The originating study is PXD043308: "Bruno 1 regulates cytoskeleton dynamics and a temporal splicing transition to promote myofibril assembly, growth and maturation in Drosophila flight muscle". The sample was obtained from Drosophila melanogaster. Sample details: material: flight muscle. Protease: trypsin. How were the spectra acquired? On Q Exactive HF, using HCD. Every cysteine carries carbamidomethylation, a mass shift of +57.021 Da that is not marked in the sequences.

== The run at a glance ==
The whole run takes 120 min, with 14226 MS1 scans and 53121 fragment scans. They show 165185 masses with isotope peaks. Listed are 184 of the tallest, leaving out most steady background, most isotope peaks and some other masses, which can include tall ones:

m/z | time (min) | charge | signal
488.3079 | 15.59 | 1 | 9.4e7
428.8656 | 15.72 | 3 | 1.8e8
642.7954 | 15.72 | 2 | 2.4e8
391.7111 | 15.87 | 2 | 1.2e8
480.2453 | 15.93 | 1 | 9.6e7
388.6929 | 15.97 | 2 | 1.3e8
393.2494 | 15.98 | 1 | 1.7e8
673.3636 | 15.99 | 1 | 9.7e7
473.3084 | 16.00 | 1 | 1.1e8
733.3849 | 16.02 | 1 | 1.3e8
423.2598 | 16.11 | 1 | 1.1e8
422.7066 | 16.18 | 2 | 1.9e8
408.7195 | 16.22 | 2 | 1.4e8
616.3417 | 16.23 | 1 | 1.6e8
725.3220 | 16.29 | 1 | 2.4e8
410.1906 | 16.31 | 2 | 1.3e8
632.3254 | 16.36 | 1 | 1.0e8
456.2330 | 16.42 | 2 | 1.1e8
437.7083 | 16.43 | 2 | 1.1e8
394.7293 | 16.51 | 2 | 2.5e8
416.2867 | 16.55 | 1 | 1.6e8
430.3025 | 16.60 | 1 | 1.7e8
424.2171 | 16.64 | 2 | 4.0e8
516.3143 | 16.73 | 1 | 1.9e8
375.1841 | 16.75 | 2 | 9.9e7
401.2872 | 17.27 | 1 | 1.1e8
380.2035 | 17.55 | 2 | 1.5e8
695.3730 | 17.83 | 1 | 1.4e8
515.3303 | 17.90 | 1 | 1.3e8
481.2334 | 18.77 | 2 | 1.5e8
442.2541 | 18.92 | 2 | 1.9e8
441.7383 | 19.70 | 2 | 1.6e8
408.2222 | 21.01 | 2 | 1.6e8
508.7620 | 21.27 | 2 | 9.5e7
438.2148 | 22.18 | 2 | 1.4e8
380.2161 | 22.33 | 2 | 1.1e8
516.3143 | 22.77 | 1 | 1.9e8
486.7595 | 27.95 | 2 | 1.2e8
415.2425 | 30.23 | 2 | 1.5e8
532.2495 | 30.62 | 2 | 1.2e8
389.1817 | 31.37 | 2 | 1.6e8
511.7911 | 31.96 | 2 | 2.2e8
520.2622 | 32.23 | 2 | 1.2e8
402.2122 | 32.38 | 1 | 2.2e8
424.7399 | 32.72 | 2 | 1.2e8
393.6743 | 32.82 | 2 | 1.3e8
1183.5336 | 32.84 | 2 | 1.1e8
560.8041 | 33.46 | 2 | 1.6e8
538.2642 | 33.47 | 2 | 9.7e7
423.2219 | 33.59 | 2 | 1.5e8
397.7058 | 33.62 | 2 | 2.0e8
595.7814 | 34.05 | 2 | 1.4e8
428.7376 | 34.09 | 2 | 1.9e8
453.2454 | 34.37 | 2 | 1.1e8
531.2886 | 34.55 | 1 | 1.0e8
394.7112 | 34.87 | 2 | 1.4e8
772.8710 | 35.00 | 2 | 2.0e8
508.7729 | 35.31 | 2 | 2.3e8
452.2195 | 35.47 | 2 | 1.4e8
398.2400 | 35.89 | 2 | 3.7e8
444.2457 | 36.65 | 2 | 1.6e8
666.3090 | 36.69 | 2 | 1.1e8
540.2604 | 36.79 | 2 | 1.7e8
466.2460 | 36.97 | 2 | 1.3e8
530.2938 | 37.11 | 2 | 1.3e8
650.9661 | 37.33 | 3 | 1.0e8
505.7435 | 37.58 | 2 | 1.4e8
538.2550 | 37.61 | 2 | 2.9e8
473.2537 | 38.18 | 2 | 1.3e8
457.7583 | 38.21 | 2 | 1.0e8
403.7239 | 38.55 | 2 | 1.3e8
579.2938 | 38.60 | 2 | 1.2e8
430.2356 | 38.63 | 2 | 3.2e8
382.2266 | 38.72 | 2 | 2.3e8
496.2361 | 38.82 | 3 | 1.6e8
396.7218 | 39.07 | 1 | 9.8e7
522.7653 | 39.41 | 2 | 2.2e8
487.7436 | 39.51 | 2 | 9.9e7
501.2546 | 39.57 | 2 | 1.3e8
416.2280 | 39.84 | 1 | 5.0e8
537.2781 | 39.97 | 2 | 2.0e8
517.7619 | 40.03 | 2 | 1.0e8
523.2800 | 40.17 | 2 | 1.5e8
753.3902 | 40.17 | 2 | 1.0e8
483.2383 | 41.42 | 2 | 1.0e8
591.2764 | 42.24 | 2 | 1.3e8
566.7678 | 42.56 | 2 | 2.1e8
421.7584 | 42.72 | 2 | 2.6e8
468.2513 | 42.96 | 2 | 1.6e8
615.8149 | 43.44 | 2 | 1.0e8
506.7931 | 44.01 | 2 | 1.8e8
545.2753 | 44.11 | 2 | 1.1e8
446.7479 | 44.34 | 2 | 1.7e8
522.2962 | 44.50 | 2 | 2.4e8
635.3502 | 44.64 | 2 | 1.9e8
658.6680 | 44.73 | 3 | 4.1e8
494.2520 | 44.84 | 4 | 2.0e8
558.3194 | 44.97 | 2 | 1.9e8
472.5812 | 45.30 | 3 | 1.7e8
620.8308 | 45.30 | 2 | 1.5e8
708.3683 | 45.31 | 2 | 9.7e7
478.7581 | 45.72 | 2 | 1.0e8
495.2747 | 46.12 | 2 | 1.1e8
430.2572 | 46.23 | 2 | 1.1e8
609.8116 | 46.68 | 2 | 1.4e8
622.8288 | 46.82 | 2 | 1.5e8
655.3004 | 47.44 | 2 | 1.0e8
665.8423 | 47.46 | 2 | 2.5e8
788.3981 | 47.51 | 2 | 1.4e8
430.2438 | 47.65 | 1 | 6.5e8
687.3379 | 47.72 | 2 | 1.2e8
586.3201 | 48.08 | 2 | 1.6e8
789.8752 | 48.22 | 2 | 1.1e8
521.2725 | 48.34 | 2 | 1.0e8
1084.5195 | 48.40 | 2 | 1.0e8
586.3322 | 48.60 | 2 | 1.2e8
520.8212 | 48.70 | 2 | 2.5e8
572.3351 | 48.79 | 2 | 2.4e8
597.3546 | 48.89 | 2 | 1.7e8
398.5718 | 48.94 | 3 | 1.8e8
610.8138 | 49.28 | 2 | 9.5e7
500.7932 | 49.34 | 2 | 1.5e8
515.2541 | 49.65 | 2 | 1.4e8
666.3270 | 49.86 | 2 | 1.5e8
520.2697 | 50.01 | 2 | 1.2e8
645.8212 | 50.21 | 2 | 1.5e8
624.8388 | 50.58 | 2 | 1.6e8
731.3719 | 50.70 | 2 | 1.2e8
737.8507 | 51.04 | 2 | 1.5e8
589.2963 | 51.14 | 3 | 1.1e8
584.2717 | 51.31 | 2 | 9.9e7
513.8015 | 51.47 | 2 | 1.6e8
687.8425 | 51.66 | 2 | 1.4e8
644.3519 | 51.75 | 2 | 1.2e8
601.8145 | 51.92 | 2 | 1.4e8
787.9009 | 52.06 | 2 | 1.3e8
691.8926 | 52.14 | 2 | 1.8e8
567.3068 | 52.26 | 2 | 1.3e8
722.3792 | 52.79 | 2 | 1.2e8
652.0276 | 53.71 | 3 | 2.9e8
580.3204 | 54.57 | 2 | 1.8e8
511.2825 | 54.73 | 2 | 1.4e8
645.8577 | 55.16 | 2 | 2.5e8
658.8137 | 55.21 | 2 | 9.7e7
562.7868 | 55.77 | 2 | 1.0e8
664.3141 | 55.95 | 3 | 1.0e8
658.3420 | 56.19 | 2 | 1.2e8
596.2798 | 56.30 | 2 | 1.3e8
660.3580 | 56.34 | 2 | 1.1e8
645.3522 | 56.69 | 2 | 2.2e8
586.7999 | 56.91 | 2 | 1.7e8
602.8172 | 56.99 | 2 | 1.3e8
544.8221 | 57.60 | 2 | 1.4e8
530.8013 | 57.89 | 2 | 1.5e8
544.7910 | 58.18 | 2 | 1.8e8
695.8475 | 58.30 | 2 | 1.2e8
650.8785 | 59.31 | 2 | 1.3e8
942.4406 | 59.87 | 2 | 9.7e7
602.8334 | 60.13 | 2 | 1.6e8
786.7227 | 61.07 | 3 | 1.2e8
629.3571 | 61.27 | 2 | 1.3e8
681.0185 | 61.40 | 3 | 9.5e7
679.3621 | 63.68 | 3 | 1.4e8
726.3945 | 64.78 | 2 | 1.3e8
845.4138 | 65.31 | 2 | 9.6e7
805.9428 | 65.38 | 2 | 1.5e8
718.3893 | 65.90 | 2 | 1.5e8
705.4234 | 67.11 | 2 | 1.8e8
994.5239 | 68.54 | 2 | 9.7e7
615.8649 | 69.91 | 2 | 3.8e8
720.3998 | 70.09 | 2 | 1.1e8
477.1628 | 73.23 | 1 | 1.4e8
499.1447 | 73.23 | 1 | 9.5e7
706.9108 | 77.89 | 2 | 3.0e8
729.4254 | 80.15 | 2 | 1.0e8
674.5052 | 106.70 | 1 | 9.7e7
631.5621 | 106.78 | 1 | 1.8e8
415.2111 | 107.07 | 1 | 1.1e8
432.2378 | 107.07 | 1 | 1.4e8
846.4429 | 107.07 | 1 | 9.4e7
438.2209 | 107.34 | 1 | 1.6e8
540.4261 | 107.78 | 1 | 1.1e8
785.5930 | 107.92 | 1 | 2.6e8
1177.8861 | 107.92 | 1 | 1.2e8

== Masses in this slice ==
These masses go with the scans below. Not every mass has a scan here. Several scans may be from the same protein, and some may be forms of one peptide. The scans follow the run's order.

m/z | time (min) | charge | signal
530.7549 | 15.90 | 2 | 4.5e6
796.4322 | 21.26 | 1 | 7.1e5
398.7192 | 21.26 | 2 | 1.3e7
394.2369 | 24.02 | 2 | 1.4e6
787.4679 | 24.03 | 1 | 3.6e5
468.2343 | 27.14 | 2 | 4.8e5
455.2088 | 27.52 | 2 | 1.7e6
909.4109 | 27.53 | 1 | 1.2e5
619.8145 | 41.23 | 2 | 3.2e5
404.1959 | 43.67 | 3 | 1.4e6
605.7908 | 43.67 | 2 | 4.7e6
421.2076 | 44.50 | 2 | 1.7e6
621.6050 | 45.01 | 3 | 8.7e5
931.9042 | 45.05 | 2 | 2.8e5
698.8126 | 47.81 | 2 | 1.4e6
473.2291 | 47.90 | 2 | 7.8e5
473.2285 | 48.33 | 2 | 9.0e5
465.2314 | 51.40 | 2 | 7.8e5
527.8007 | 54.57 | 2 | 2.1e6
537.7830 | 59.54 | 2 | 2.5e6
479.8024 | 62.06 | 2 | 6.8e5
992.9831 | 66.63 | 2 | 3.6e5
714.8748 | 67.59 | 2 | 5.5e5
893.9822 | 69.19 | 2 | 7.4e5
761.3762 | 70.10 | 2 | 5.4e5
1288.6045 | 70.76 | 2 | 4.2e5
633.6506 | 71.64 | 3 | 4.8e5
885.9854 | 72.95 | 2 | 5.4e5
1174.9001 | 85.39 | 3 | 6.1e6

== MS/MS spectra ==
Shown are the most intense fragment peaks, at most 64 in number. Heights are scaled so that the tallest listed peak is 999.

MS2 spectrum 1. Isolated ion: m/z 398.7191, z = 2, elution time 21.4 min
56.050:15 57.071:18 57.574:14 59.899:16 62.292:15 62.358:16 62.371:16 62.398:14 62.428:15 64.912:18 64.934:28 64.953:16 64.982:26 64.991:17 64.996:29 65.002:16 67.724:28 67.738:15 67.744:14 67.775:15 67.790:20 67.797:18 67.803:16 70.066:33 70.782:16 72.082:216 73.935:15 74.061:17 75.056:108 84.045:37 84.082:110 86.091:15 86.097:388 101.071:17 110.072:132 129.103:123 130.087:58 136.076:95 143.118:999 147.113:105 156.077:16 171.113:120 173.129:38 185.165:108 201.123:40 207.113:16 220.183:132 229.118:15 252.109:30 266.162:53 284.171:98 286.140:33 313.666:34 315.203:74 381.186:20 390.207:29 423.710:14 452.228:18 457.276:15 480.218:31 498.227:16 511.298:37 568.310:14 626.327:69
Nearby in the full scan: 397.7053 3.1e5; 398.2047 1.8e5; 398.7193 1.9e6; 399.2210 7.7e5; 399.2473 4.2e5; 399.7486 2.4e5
Annotation:
| m/z | ion |
|---|---|
| 147.113 | y1 |
| 284.171 | y2 |
| 511.298 | y4 |
| 626.327 | y5 |
| 313.666 | y5^2+ |
| 171.113 | b2 |
| 286.140 | b3 |
| 129.103 | y1-18 |
| 130.087 | y1-17 |
| 266.162 | y2-18 |
| 381.186 | y3-17 |
| 143.118 | a2 |
| 390.207 | precursor-17^2+ |
| 201.123 | int(ID-28) |
| 229.118 | int(ID) |
| 252.109 | int(NH) |
| 480.218 | int(DINH) |
| 84.082 | immonium K-17 |
| 86.097 | immonium L/I |
| 110.072 | immonium H |
Sequence: GIDINHK
Confidence in the match: 85%
Protein: Large ribosomal subunit protein eL18 (RpL18, Q9VS34)

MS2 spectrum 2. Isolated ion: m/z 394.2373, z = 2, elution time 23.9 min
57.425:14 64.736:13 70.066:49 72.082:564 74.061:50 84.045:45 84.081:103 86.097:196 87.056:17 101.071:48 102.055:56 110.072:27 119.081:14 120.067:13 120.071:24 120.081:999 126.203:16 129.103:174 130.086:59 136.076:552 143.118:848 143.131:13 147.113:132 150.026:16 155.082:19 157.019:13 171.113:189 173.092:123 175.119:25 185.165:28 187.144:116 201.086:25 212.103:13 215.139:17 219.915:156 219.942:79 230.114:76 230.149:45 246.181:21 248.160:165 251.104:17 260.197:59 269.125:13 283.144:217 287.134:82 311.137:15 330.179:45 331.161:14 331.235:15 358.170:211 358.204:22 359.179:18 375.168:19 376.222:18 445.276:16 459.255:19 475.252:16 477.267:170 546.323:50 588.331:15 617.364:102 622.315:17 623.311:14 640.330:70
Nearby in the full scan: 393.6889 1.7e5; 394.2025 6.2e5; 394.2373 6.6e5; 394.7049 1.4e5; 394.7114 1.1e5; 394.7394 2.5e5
Annotation:
| m/z | ion |
|---|---|
| 147.113 | y1 |
| 260.197 | y2 |
| 331.235 | y3 |
| 445.276 | y4 |
| 546.323 | y5 |
| 617.364 | y6 |
| 171.113 | b2 |
| 129.103 | y1-18 |
| 130.086 | y1-17 |
| 143.118 | a2 |
| 269.125 | int(ATN-18) |
| 287.134 | int(ATN) |
| 358.170 | int(ATNA) |
| 72.082 | immonium V |
| 74.061 | immonium T |
| 84.081 | immonium K-17 |
| 86.097 | immonium L/I |
| 87.056 | immonium N |
Sequence: AVATNAIK
Confidence in the match: 99%
Protein: Mitochondrial 2-oxoglutarate/malate carrier protein (Dmel\CG1907, Q9VAJ9)

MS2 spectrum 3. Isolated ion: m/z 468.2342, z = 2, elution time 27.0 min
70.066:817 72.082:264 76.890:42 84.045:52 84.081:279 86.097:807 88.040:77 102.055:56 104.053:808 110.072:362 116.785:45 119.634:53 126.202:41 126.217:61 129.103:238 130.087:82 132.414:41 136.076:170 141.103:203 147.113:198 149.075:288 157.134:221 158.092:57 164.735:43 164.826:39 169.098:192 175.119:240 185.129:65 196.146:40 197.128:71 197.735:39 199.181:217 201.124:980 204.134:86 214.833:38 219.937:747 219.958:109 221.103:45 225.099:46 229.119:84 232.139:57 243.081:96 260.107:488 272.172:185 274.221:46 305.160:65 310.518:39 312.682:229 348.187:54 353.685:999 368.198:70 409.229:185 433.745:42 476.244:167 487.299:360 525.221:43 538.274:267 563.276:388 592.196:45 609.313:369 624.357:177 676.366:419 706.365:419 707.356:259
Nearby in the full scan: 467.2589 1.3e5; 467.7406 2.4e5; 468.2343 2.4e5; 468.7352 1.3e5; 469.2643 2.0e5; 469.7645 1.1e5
Annotation:
| m/z | ion |
|---|---|
| 147.113 | y1 |
| 204.134 | y2 |
| 348.187 | y4 |
| 476.244 | y6 |
| 563.276 | y7 |
| 676.366 | y8 |
| 260.107 | b2 |
| 129.103 | y1-18 |
| 130.087 | y1-17 |
| 243.081 | b2-17 |
| 84.045 | immonium Q-17 |
| 84.081 | immonium K-17 |
| 86.097 | immonium L/I |
| 104.053 | immonium M |
Sequence: MQISGAGSGK
Confidence in the match: 99%
Protein: Mitochondrial 2-oxoglutarate/malate carrier protein (Dmel\CG1907, Q9VAJ9)

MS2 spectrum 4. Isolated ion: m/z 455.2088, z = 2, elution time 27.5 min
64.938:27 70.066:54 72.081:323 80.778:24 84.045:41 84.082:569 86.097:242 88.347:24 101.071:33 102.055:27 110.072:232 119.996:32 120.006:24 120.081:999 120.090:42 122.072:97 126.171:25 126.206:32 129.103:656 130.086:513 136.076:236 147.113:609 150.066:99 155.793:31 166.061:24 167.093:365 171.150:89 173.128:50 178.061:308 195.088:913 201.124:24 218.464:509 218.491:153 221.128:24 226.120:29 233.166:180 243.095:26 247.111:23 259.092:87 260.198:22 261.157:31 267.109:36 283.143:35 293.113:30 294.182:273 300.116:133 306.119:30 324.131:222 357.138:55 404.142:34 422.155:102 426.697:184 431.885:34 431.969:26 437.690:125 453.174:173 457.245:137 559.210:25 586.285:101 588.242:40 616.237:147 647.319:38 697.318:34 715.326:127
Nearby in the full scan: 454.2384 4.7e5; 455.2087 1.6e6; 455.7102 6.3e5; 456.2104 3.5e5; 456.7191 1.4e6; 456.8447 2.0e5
Annotation:
| m/z | ion |
|---|---|
| 147.113 | y1 |
| 294.182 | y2 |
| 457.245 | y3 |
| 586.285 | y4 |
| 715.326 | y5 |
| 426.697 | y6^2+ |
| 195.088 | b2 |
| 324.131 | b3 |
| 453.174 | b4 |
| 616.237 | b5 |
| 129.103 | y1-18 |
| 130.086 | y1-17 |
| 697.318 | y5-18 |
| 306.119 | b3-18 |
| 167.093 | a2 |
| 588.242 | a5 |
| 259.092 | int(EE) |
| 267.109 | int(HE) |
| 293.113 | int(EY) |
| 422.155 | int(EEY) |
| 84.045 | immonium E-18 |
| 84.082 | immonium K-17 |
| 102.055 | immonium E |
| 110.072 | immonium H |
| 120.081 | immonium F |
| 136.076 | immonium Y |
Sequence: GHEEYFK
Confidence in the match: 99%
Protein: LD44267p (Dmel\CG1105, Q9VI53)

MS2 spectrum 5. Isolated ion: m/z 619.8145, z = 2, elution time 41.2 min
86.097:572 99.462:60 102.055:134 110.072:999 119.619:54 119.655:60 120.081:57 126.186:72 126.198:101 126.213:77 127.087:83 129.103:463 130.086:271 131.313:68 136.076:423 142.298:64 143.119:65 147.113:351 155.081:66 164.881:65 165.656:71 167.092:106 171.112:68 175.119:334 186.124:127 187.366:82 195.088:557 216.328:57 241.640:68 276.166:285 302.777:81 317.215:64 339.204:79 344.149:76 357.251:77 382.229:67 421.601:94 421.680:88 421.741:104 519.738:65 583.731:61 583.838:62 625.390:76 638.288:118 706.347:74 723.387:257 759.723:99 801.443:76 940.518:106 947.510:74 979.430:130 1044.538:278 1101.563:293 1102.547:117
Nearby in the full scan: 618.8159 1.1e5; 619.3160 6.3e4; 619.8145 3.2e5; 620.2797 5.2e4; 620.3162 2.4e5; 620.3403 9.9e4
Annotation:
| m/z | ion |
|---|---|
| 147.113 | y1 |
| 317.215 | y3 |
| 706.347 | y6 |
| 1044.538 | y9 |
| 1101.563 | y10 |
| 195.088 | b2 |
| 979.430 | b9 |
| 129.103 | y1-18 |
| 130.086 | y1-17 |
| 167.092 | a2 |
| 127.087 | int(GP-28) |
| 143.119 | int(GI-28) |
| 155.081 | int(GP) |
| 171.112 | int(GI) |
| 339.204 | int(PLQ) |
| 86.097 | immonium L/I |
| 102.055 | immonium E |
| 110.072 | immonium H |
Sequence: HGPLQMEEGIK
Confidence in the match: 99%
Protein: Mitochondrial 2-oxoglutarate/malate carrier protein (Dmel\CG1907, Q9VAJ9)

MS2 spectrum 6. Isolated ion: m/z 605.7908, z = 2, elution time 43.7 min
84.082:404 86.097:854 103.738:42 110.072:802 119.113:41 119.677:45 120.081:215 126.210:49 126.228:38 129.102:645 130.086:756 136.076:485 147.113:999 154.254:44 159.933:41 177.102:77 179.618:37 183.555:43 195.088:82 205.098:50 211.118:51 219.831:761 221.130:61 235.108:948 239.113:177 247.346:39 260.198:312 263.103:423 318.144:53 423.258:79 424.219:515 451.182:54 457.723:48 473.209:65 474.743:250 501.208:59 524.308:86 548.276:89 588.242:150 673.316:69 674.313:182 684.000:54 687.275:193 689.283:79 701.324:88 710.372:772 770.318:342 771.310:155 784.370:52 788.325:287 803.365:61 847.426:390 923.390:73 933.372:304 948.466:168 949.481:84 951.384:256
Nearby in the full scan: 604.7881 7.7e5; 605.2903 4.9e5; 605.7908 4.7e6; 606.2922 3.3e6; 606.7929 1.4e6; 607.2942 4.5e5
Annotation:
| m/z | ion |
|---|---|
| 147.113 | y1 |
| 260.198 | y2 |
| 423.258 | y3 |
| 524.308 | y4 |
| 710.372 | y6 |
| 847.426 | y7 |
| 424.219 | y7^2+ |
| 474.743 | y8^2+ |
| 548.276 | y9^2+ |
| 263.103 | b2 |
| 501.208 | b4 |
| 687.275 | b6 |
| 788.325 | b7 |
| 951.384 | b8 |
| 129.102 | y1-18 |
| 130.086 | y1-17 |
| 770.318 | b7-18 |
| 933.372 | b8-18 |
| 235.108 | a2 |
| 923.390 | a8 |
| 195.088 | int(HG) |
| 211.118 | int(TH-28) |
| 239.113 | int(TH) |
| 451.182 | int(GETY) |
| 84.082 | immonium K-17 |
| 86.097 | immonium L/I |
| 110.072 | immonium H |
| 120.081 | immonium F |
| 136.076 | immonium Y |
Sequence: DFTHGETYIK
Confidence in the match: 99%
Protein: GEO07594p1 (mRpS17, Q9W199)

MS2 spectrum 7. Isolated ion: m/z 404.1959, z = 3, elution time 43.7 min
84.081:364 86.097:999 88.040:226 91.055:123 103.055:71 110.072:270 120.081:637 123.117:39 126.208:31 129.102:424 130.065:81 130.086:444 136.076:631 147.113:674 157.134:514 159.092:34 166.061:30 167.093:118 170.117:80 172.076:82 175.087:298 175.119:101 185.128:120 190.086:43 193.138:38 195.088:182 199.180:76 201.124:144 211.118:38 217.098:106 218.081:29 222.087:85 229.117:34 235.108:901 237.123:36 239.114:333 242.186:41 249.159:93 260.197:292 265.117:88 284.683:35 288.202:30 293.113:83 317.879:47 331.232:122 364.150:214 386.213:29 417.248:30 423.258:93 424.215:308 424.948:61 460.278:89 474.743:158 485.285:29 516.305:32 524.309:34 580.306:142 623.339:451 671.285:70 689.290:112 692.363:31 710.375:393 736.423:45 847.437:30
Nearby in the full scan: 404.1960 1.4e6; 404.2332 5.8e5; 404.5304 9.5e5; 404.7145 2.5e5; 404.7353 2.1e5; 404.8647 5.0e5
Same neutral mass as scan 6, at another charge and at about the same time. Recurring here: scan 6's y1, y2, y3, y4, y6, y7, y7^2+ and y8^2+.
Annotation:
| m/z | ion |
|---|---|
| 147.113 | y1 |
| 260.197 | y2 |
| 423.258 | y3 |
| 524.309 | y4 |
| 710.375 | y6 |
| 847.437 | y7 |
| 424.215 | y7^2+ |
| 474.743 | y8^2+ |
| 364.150 | b3 |
| 129.102 | y1-18 |
| 130.086 | y1-17 |
| 242.186 | y2-18 |
| 692.363 | y6-18 |
| 88.040 | a1 |
| 235.108 | a2 |
| 167.093 | int(HG-28) |
| 195.088 | int(HG) |
| 211.118 | int(TH-28) |
| 237.123 | int(TY-28) |
| 239.114 | int(TH) |
| 265.117 | int(TY) |
| 84.081 | immonium K-17 |
| 86.097 | immonium L/I |
| 110.072 | immonium H |
| 120.081 | immonium F |
| 136.076 | immonium Y |
Sequence: DFTHGETYIK
Confidence in the match: 99%
Protein: GEO07594p1 (mRpS17, Q9W199)
Looks chimeric with: ALYEALK [z=2] - b2 185.128, y3 331.232, y4 460.278, y5 623.339, y6 736.423

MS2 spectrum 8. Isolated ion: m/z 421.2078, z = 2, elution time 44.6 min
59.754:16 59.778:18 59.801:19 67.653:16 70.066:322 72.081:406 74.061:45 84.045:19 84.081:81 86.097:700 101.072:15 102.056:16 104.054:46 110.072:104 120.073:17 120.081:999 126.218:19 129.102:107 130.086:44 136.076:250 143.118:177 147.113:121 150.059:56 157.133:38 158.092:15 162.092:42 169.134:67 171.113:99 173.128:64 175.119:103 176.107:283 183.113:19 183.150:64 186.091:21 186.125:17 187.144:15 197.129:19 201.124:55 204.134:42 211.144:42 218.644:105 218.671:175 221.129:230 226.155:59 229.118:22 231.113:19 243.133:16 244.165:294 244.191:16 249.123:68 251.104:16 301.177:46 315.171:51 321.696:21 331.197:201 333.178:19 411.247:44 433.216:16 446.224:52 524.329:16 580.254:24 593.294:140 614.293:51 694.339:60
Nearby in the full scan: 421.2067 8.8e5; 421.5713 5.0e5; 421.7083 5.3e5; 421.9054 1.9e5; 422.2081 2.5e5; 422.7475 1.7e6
Annotation:
| m/z | ion |
|---|---|
| 147.113 | y1 |
| 244.165 | y2 |
| 331.197 | y3 |
| 446.224 | y4 |
| 593.294 | y5 |
| 694.339 | y6 |
| 249.123 | b2 |
| 129.102 | y1-18 |
| 130.086 | y1-17 |
| 226.155 | y2-18 |
| 231.113 | b2-18 |
| 221.129 | a2 |
| 70.066 | immonium P |
| 74.061 | immonium T |
| 84.081 | immonium K-17 |
| 120.081 | immonium F |
Sequence: FTFDSPK
Confidence in the match: 99%
Protein: LD44267p (Dmel\CG1105, Q9VI53)

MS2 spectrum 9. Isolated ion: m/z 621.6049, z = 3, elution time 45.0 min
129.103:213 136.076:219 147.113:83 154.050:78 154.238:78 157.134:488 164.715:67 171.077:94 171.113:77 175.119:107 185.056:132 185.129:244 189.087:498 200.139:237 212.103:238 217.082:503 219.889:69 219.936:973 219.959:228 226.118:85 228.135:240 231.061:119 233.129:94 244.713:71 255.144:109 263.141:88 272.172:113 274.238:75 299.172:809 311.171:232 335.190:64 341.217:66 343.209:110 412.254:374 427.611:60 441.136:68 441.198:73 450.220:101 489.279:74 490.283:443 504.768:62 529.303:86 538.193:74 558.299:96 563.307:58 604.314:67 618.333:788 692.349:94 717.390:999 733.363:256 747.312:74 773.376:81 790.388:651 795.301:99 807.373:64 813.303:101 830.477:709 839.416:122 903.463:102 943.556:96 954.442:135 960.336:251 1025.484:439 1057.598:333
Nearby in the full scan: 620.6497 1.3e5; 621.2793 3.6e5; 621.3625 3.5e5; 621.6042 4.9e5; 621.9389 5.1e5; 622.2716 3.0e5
Annotation:
| m/z | ion |
|---|---|
| 175.119 | y1 |
| 272.172 | y2 |
| 343.209 | y3 |
| 618.333 | y6 |
| 733.363 | y7 |
| 790.388 | y8 |
| 903.463 | y9 |
| 231.061 | b2 |
| 813.303 | b7 |
| 960.336 | b8 |
| 255.144 | y2-17 |
Sequence: DDSEHTQM(ox)IGDGAFAPR
Confidence in the match: 99%
Protein: LD44267p (Dmel\CG1105, Q9VI53)

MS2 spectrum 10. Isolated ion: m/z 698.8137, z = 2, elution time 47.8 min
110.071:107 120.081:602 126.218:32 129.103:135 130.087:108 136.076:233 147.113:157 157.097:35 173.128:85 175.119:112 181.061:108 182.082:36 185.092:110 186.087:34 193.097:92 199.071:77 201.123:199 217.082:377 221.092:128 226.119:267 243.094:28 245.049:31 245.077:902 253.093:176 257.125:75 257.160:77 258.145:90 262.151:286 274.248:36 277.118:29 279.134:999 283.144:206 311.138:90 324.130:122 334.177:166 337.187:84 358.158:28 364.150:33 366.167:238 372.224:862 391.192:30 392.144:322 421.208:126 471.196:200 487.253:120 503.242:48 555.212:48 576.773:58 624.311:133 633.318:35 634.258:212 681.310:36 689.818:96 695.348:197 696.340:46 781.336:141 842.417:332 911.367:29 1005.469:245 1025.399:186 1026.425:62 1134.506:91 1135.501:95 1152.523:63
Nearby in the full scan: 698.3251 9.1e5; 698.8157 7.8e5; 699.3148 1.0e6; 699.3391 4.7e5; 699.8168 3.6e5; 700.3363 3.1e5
Annotation:
| m/z | ion |
|---|---|
| 147.113 | y1 |
| 372.224 | y3 |
| 487.253 | y4 |
| 624.311 | y5 |
| 695.348 | y6 |
| 842.417 | y7 |
| 503.242 | y8^2+ |
| 576.773 | y9^2+ |
| 245.077 | b2 |
| 392.144 | b3 |
| 555.212 | b4 |
| 1025.399 | b8 |
| 129.103 | y1-18 |
| 130.087 | y1-17 |
| 257.160 | y2-18 |
| 258.145 | y2-17 |
| 217.082 | a2 |
| 364.150 | a3 |
| 226.119 | int(PQ) |
| 253.093 | int(HD) |
| 277.118 | int(EF) |
| 283.144 | int(FY-28) |
| 311.138 | int(FY) |
| 324.130 | int(AHD) |
| 471.196 | int(FAHD) |
| 110.071 | immonium H |
| 120.081 | immonium F |
| 136.076 | immonium Y |
Sequence: DEFYFAHDPQK
Confidence in the match: 99%
Protein: GEO07594p1 (mRpS17, Q9W199)

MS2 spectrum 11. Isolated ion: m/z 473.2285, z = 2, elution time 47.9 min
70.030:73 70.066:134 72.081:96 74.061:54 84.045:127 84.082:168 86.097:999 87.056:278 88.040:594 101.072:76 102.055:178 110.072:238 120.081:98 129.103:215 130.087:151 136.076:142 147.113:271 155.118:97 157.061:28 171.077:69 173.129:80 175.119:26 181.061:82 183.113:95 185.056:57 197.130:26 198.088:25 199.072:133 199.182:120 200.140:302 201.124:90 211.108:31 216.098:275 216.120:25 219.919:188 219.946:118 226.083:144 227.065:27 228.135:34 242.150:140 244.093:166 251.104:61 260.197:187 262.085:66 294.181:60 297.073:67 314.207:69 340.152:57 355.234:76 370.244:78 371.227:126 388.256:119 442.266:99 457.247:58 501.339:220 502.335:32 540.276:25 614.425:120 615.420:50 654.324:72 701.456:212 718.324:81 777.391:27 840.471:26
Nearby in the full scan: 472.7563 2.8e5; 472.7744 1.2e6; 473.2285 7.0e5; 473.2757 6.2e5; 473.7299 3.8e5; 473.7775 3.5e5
Annotation:
| m/z | ion |
|---|---|
| 147.113 | y1 |
| 294.181 | y2 |
| 457.247 | y3 |
| 718.324 | y5 |
| 228.135 | b2 |
| 129.103 | y1-18 |
| 130.087 | y1-17 |
| 654.324 | y5-64 |
| 211.108 | b2-17 |
| 87.056 | a1 |
| 200.140 | a2 |
| 84.082 | immonium K-17 |
| 86.097 | immonium L/I |
| 120.081 | immonium F |
| 136.076 | immonium Y |
Sequence: NLNM(ox)YFK
Confidence in the match: 95%
Protein: GEO07594p1 (mRpS17, Q9W199)

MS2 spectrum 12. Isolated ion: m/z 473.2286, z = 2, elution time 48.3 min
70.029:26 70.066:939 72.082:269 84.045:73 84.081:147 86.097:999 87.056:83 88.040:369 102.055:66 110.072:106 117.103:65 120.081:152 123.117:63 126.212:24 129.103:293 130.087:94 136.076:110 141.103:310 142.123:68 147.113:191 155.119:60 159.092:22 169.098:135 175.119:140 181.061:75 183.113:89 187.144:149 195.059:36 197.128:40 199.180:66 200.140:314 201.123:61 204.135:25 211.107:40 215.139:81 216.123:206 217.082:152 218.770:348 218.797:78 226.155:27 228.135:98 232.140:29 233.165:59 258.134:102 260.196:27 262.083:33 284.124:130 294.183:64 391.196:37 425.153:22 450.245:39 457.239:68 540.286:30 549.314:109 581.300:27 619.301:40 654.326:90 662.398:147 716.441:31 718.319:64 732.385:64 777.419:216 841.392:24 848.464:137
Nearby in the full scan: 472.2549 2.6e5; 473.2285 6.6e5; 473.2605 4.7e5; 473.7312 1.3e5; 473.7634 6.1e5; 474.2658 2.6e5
Same precursor as scan 11 and at about the same time. Recurring here: that scan's b2, y1, y2, y3 and y5.
Annotation:
| m/z | ion |
|---|---|
| 147.113 | y1 |
| 294.183 | y2 |
| 457.239 | y3 |
| 718.319 | y5 |
| 228.135 | b2 |
| 129.103 | y1-18 |
| 130.087 | y1-17 |
| 540.286 | y4-64 |
| 654.326 | y5-64 |
| 211.107 | b2-17 |
| 87.056 | a1 |
| 200.140 | a2 |
| 425.153 | int(NM(ox)Y) |
| 84.081 | immonium K-17 |
| 86.097 | immonium L/I |
| 120.081 | immonium F |
| 136.076 | immonium Y |
Sequence: NLNM(ox)YFK
Confidence in the match: 95%
Protein: GEO07594p1 (mRpS17, Q9W199)

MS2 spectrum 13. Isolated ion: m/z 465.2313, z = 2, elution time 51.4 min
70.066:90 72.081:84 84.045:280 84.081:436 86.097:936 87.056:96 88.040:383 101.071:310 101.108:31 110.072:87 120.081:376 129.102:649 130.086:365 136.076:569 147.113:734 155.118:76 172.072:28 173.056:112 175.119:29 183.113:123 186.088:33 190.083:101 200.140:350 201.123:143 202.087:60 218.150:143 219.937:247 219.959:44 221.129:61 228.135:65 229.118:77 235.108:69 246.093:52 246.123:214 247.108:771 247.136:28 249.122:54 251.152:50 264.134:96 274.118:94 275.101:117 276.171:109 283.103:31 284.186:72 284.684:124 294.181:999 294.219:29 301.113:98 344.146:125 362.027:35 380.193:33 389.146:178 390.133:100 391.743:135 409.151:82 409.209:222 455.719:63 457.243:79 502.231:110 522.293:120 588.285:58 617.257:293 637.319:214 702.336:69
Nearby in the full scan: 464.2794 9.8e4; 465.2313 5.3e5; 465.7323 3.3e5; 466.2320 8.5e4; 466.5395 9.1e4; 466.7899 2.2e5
Compared with scan 11, the neutral mass is about 15.99 Da lighter. The peaks in common include scan 11's b2, y1, y2 and y3.
Annotation:
| m/z | ion |
|---|---|
| 147.113 | y1 |
| 294.181 | y2 |
| 457.243 | y3 |
| 588.285 | y4 |
| 228.135 | b2 |
| 129.102 | y1-18 |
| 130.086 | y1-17 |
| 276.171 | y2-18 |
| 87.056 | a1 |
| 200.140 | a2 |
| 409.151 | int(NMY) |
| 84.081 | immonium K-17 |
| 86.097 | immonium L/I |
| 101.108 | immonium K |
| 120.081 | immonium F |
| 136.076 | immonium Y |
Sequence: NLNMYFK
Confidence in the match: 98%
Protein: GEO07594p1 (mRpS17, Q9W199)

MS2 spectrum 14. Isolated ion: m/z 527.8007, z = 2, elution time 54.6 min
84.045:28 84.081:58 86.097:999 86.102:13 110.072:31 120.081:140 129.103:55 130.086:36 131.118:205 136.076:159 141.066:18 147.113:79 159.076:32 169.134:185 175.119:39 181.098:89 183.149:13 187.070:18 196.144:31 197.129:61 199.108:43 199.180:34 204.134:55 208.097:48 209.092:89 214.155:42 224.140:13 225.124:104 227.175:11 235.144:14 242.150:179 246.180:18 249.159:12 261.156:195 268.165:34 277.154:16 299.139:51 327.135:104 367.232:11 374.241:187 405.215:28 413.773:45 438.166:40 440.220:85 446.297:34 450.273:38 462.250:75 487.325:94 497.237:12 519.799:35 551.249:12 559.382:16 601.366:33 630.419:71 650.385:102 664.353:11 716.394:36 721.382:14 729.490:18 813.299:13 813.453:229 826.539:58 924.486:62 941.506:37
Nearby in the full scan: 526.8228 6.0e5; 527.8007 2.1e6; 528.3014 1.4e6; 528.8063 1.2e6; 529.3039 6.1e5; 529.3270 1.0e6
Annotation:
| m/z | ion |
|---|---|
| 147.113 | y1 |
| 204.134 | y2 |
| 261.156 | y3 |
| 374.241 | y4 |
| 487.325 | y5 |
| 650.385 | y6 |
| 813.453 | y7 |
| 941.506 | y8 |
| 242.150 | b2 |
| 405.215 | b3 |
| 129.103 | y1-18 |
| 130.086 | y1-17 |
| 924.486 | y8-17 |
| 224.140 | b2-18 |
| 225.124 | b2-17 |
| 551.249 | b4-17 |
| 214.155 | a2 |
| 199.180 | int(LL-28) |
| 227.175 | int(LL) |
| 249.159 | int(YL-28) |
| 277.154 | int(YL) |
| 299.139 | int(YY-28) |
| 327.135 | int(YY) |
| 440.220 | int(YYL) |
| 84.045 | immonium Q-17 |
| 84.081 | immonium K-17 |
| 86.097 | immonium L/I |
| 136.076 | immonium Y |
Sequence: IQYYLLGGK
Confidence in the match: 99%
Protein: LD44267p (Dmel\CG1105, Q9VI53)

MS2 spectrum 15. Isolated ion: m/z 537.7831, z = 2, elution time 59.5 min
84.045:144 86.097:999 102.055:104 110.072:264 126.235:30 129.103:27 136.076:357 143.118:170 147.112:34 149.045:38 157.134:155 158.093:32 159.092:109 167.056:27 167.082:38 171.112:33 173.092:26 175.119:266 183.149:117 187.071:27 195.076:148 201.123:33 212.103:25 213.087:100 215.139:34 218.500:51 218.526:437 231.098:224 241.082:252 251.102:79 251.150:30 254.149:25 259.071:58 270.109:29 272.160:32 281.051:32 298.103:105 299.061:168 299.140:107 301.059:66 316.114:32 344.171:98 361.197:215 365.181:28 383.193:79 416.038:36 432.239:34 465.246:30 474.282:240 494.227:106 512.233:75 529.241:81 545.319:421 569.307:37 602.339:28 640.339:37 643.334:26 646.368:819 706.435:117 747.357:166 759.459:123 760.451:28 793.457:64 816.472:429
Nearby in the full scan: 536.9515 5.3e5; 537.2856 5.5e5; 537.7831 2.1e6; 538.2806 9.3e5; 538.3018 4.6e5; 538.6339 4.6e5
Annotation:
| m/z | ion |
|---|---|
| 175.119 | y1 |
| 361.197 | y2 |
| 474.282 | y3 |
| 545.319 | y4 |
| 646.368 | y5 |
| 816.472 | y7 |
| 316.114 | b3 |
| 158.093 | y1-17 |
| 344.171 | y2-17 |
| 241.082 | b2-18 |
| 298.103 | b3-18 |
| 512.233 | b5-18 |
| 102.055 | a1 |
| 231.098 | a2 |
| 143.118 | int(GL-28) |
| 171.112 | int(GL) |
| 173.092 | int(TA) |
| 187.071 | int(EG) |
| 215.139 | int(LT) |
| 254.149 | int(GLT-18) |
| 272.160 | int(GLT) |
| 84.045 | immonium E-18 |
| 86.097 | immonium L/I |
| 159.092 | immonium W |
Sequence: EEGLTALWR
Confidence in the match: 99%
Protein: Mitochondrial 2-oxoglutarate/malate carrier protein (Dmel\CG1907, Q9VAJ9)

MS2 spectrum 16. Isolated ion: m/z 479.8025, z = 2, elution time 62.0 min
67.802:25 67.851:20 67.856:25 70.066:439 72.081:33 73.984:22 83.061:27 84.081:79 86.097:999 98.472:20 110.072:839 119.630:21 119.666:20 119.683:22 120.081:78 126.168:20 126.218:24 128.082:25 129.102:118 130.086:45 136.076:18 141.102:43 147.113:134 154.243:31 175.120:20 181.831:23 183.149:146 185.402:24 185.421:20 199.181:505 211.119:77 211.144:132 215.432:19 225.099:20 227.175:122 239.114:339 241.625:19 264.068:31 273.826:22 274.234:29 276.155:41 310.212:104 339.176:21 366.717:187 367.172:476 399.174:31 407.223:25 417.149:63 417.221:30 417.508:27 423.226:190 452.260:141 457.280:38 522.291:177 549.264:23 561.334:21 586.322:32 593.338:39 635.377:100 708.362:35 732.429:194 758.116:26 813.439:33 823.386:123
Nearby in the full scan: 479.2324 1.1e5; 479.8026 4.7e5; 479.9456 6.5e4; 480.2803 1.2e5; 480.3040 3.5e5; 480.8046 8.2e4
Annotation:
| m/z | ion |
|---|---|
| 147.113 | y1 |
| 276.155 | y2 |
| 423.226 | y3 |
| 522.291 | y4 |
| 635.377 | y5 |
| 732.429 | y6 |
| 366.717 | y6^2+ |
| 227.175 | b2 |
| 129.102 | y1-18 |
| 130.086 | y1-17 |
| 199.181 | a2 |
| 183.149 | int(LP-28) |
| 211.144 | int(LP) |
| 310.212 | int(PLV) |
| 457.280 | int(PLVF) |
| 586.322 | int(PLVFE) |
| 70.066 | immonium P |
| 72.081 | immonium V |
| 84.081 | immonium K-17 |
| 86.097 | immonium L/I |
| 120.081 | immonium F |
Sequence: LLPLVFEK
Confidence in the match: 99%
Protein: Scavenger receptor class B member 1 (emp, Q8IGY0)

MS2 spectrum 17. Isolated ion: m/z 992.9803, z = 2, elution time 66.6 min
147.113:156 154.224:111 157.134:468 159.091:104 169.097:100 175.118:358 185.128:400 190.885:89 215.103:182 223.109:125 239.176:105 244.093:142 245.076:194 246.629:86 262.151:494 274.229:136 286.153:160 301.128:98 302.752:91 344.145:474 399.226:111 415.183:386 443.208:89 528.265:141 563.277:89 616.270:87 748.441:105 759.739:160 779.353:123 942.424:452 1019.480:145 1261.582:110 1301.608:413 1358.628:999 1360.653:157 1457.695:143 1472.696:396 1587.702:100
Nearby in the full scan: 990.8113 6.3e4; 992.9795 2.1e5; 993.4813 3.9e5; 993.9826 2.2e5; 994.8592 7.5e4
Annotation:
| m/z | ion |
|---|---|
| 147.113 | y1 |
| 563.277 | y4 |
| 779.353 | y6 |
| 942.424 | y7 |
| 1301.608 | y10 |
| 1358.628 | y11 |
| 1457.695 | y12 |
| 185.128 | b2 |
| 399.226 | b4 |
| 528.265 | b5 |
| 157.134 | a2 |
| 215.103 | int(VD) |
| 245.076 | int(DE) |
| 344.145 | int(VDE) |
| 159.091 | immonium W |
Sequence: AIVDEVGPYVYSETWEK
Confidence in the match: 99%
Protein: Scavenger receptor class B member 1 (emp, Q8IGY0)

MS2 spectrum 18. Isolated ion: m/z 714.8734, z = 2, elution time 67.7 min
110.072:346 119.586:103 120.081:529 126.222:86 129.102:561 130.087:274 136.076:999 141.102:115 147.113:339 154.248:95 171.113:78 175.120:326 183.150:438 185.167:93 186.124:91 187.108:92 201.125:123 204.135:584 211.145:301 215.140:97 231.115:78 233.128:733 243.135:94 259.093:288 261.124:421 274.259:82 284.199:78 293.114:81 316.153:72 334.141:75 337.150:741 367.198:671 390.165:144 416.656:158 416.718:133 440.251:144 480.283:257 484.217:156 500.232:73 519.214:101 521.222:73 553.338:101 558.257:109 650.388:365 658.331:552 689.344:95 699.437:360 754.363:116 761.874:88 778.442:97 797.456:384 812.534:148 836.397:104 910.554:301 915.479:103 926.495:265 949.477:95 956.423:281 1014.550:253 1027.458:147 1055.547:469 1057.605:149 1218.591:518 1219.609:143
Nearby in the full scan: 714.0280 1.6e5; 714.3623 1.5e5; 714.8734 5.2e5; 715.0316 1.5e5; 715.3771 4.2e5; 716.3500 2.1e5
Annotation:
| m/z | ion |
|---|---|
| 147.113 | y1 |
| 204.135 | y2 |
| 367.198 | y3 |
| 480.283 | y4 |
| 650.388 | y6 |
| 797.456 | y7 |
| 926.495 | y8 |
| 1055.547 | y9 |
| 1218.591 | y10 |
| 658.331 | y11^2+ |
| 211.145 | b2 |
| 836.397 | b7 |
| 949.477 | b8 |
| 129.102 | y1-18 |
| 130.087 | y1-17 |
| 186.124 | y2-18 |
| 187.108 | y2-17 |
| 183.150 | a2 |
| 171.113 | int(GL) |
| 233.128 | int(PY-28) |
| 259.093 | int(EE) |
| 261.124 | int(PY) |
| 284.199 | int(GLL) |
| 293.114 | int(YE) |
| 334.141 | int(EFG) |
| 390.165 | int(PYE) |
| 120.081 | immonium F |
| 136.076 | immonium Y |
Sequence: LPYEEFGLLYGK
Confidence in the match: 99%
Protein: Scavenger receptor class B member 1 (emp, Q8IGY0)
Looks chimeric with: SKLEQELSVVASDYEEVSK [z=3] - y6 754.363, b8 915.479, y8 956.423, b9 1014.550, y9 1027.458

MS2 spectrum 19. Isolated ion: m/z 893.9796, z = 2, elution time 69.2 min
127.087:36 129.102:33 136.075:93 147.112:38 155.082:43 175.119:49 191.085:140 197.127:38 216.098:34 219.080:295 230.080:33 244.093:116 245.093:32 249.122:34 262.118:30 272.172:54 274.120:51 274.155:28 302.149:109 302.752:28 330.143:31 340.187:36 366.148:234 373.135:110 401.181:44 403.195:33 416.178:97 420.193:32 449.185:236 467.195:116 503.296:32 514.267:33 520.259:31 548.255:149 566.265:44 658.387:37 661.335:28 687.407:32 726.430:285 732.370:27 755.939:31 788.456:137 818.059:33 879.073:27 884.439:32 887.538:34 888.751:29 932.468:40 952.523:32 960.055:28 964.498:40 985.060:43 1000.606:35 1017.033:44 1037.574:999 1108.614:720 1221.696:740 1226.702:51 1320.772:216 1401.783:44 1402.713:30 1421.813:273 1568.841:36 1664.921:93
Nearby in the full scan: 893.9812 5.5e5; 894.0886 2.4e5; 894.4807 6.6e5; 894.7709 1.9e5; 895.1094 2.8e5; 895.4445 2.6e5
Annotation:
| m/z | ion |
|---|---|
| 175.119 | y1 |
| 272.172 | y2 |
| 726.430 | y6 |
| 1037.574 | y9 |
| 1108.614 | y10 |
| 1221.696 | y11 |
| 1320.772 | y12 |
| 1421.813 | y13 |
| 219.080 | b2 |
| 366.148 | b3 |
| 467.195 | b4 |
| 566.265 | b5 |
| 155.082 | b2-64 |
| 302.149 | b3-64 |
| 403.195 | b4-64 |
| 449.185 | b4-18 |
| 548.255 | b5-18 |
| 661.335 | b6-18 |
| 732.370 | b7-18 |
| 191.085 | a2 |
| 197.127 | int(PV) |
| 249.122 | int(FT) |
Sequence: M(ox)AFTVIAPVDLNLNPR
Confidence in the match: 99%
Protein: LD44267p (Dmel\CG1105, Q9VI53)

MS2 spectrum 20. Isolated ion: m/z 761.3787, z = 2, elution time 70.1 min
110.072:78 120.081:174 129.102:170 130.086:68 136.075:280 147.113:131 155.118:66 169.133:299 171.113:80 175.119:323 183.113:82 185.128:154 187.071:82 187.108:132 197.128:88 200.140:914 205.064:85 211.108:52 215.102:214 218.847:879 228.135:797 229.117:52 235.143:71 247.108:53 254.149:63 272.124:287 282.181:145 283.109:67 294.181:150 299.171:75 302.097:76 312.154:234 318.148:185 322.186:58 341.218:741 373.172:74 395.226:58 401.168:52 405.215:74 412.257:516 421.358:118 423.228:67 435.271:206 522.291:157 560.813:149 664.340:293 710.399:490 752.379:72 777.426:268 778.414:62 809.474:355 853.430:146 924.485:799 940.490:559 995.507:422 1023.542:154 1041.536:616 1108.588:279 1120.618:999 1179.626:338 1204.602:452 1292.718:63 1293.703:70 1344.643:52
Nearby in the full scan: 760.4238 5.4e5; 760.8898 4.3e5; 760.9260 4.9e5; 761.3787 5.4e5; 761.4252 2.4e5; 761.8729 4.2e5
Annotation:
| m/z | ion |
|---|---|
| 175.119 | y1 |
| 322.186 | y2 |
| 435.271 | y3 |
| 664.340 | y5 |
| 777.426 | y6 |
| 940.490 | y7 |
| 1041.536 | y8 |
| 1204.602 | y9 |
| 171.113 | b2 |
| 318.148 | b3 |
| 254.149 | b3-64 |
| 120.081 | immonium F |
| 136.075 | immonium Y |
Sequence: LGM(ox)YTYLNDLFR
Confidence in the match: 90%
Protein: Mitochondrial 2-oxoglutarate/malate carrier protein (Dmel\CG1907, Q9VAJ9)
Looks chimeric with: NLLAIAATTEVEFK [z=2] - y1 147.113, b2 228.135, y2 294.181, b3 341.218, b4 412.257, y4 522.291, y6 752.379, y7 853.430, y9 995.507, y10 1108.588, y11 1179.626, y12 1292.718

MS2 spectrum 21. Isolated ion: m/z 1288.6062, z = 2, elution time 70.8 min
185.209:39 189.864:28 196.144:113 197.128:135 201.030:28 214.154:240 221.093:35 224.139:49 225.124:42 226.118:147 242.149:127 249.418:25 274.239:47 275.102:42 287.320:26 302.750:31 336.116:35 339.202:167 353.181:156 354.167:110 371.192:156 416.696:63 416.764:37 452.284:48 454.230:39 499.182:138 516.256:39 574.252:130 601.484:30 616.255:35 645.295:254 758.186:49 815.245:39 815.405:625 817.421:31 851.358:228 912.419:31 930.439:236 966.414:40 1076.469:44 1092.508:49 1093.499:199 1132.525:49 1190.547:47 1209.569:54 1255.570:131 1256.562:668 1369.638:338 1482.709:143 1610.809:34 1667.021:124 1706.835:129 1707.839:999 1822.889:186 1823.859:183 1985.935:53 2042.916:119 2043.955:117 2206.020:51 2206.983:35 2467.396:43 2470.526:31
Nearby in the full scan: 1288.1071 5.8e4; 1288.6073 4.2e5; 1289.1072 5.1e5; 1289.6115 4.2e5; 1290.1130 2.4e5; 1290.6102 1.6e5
Annotation: no ion series assigned
Sequence: no peptide assigned

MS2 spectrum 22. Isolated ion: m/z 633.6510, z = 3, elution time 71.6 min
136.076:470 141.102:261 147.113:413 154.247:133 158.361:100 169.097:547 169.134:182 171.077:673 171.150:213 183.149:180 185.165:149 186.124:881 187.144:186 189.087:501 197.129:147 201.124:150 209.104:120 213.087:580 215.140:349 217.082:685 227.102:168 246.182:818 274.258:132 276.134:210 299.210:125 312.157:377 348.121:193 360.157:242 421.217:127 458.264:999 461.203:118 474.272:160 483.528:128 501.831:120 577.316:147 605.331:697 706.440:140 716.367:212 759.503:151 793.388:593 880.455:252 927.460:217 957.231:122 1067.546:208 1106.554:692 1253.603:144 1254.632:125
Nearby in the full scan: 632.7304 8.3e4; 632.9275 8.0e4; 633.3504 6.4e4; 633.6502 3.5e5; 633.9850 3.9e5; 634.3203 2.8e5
Annotation: no ion series assigned
Sequence: unidentified

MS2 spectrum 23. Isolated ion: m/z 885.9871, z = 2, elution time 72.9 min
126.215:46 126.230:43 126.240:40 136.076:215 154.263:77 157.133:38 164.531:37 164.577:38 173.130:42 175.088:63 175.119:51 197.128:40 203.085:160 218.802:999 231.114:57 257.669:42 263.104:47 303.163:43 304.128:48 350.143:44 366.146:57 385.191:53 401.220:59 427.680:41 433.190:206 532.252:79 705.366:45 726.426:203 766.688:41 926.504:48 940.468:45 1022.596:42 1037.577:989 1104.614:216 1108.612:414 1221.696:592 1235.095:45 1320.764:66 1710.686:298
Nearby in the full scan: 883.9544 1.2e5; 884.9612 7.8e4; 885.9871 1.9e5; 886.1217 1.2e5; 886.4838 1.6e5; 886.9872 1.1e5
Against scan 19, the neutral mass is about 15.98 Da lighter. Recurring here: that scan's y1, y6, y9, y10, y11 and y12.
Annotation:
| m/z | ion |
|---|---|
| 175.119 | y1 |
| 726.426 | y6 |
| 1037.577 | y9 |
| 1108.612 | y10 |
| 1221.696 | y11 |
| 1320.764 | y12 |
| 203.085 | b2 |
| 433.190 | b4-18 |
| 175.088 | a2 |
| 197.128 | int(PV) |
Sequence: MAFTVIAPVDLNLNPR
Confidence in the match: 90%
Protein: LD44267p (Dmel\CG1105, Q9VI53)

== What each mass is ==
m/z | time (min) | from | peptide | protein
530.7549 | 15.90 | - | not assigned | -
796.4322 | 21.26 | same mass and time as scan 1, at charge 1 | GIDINHK | RpL18
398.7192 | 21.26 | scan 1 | GIDINHK | RpL18
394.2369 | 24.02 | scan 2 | AVATNAIK | Mitochondrial 2-oxoglutarate/malate carrier protein (Q9VAJ9)
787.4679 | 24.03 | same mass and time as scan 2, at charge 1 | AVATNAIK | Mitochondrial 2-oxoglutarate/malate carrier protein (Q9VAJ9)
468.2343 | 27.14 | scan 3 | MQISGAGSGK | Mitochondrial 2-oxoglutarate/malate carrier protein (Q9VAJ9)
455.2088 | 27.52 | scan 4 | GHEEYFK | LD44267p (Q9VI53)
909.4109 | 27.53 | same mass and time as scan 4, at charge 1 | GHEEYFK | LD44267p (Q9VI53)
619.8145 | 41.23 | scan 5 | HGPLQMEEGIK | Mitochondrial 2-oxoglutarate/malate carrier protein (Q9VAJ9)
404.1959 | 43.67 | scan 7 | DFTHGETYIK | mRpS17
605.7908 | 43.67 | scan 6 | DFTHGETYIK | mRpS17
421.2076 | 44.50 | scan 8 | FTFDSPK | LD44267p (Q9VI53)
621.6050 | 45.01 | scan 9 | DDSEHTQM(ox)IGDGAFAPR | LD44267p (Q9VI53)
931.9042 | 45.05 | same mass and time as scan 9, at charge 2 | DDSEHTQM(ox)IGDGAFAPR | LD44267p (Q9VI53)
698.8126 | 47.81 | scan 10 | DEFYFAHDPQK | mRpS17
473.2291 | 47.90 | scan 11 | NLNM(ox)YFK | mRpS17
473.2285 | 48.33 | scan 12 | NLNM(ox)YFK | mRpS17
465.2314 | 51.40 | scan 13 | NLNMYFK | mRpS17
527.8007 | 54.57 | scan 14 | IQYYLLGGK | LD44267p (Q9VI53)
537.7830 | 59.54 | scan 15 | EEGLTALWR | Mitochondrial 2-oxoglutarate/malate carrier protein (Q9VAJ9)
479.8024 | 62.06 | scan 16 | LLPLVFEK | emp
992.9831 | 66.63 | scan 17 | AIVDEVGPYVYSETWEK | emp
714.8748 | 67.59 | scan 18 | LPYEEFGLLYGK | emp
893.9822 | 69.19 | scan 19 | M(ox)AFTVIAPVDLNLNPR | LD44267p (Q9VI53)
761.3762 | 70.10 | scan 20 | LGM(ox)YTYLNDLFR | Mitochondrial 2-oxoglutarate/malate carrier protein (Q9VAJ9)
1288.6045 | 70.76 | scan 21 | not assigned | -
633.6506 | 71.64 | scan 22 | not assigned | -
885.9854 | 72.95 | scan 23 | MAFTVIAPVDLNLNPR | LD44267p (Q9VI53)
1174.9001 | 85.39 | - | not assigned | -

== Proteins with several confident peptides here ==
- Scans 2, 3, 5, 15 and 20: 5 peptides of Mitochondrial 2-oxoglutarate/malate carrier protein (Dmel\CG1907, Q9VAJ9). These scans cover residues 13-20, 45-54, 95-106, 170-178 and 207-217 of its 317 residues.
- Scans 4, 8, 9, 14, 19 and 23: 5 peptides of LD44267p (Dmel\CG1105, Q9VI53). These scans cover residues 29-35, 74-89, 144-159 and 390-406 of its 422 residues.
- Scans 6, 7, 10, 11, 12 and 13: 3 peptides of GEO07594p1 (mRpS17, Q9W199). These scans cover residues 33-39, 41-51 and 134-143 of its 155 residues.
- Scans 16, 17 and 18: 3 peptides of Scavenger receptor class B member 1 (emp, Q8IGY0). These scans cover residues 175-191, 292-303 and 374-381 of its 601 residues.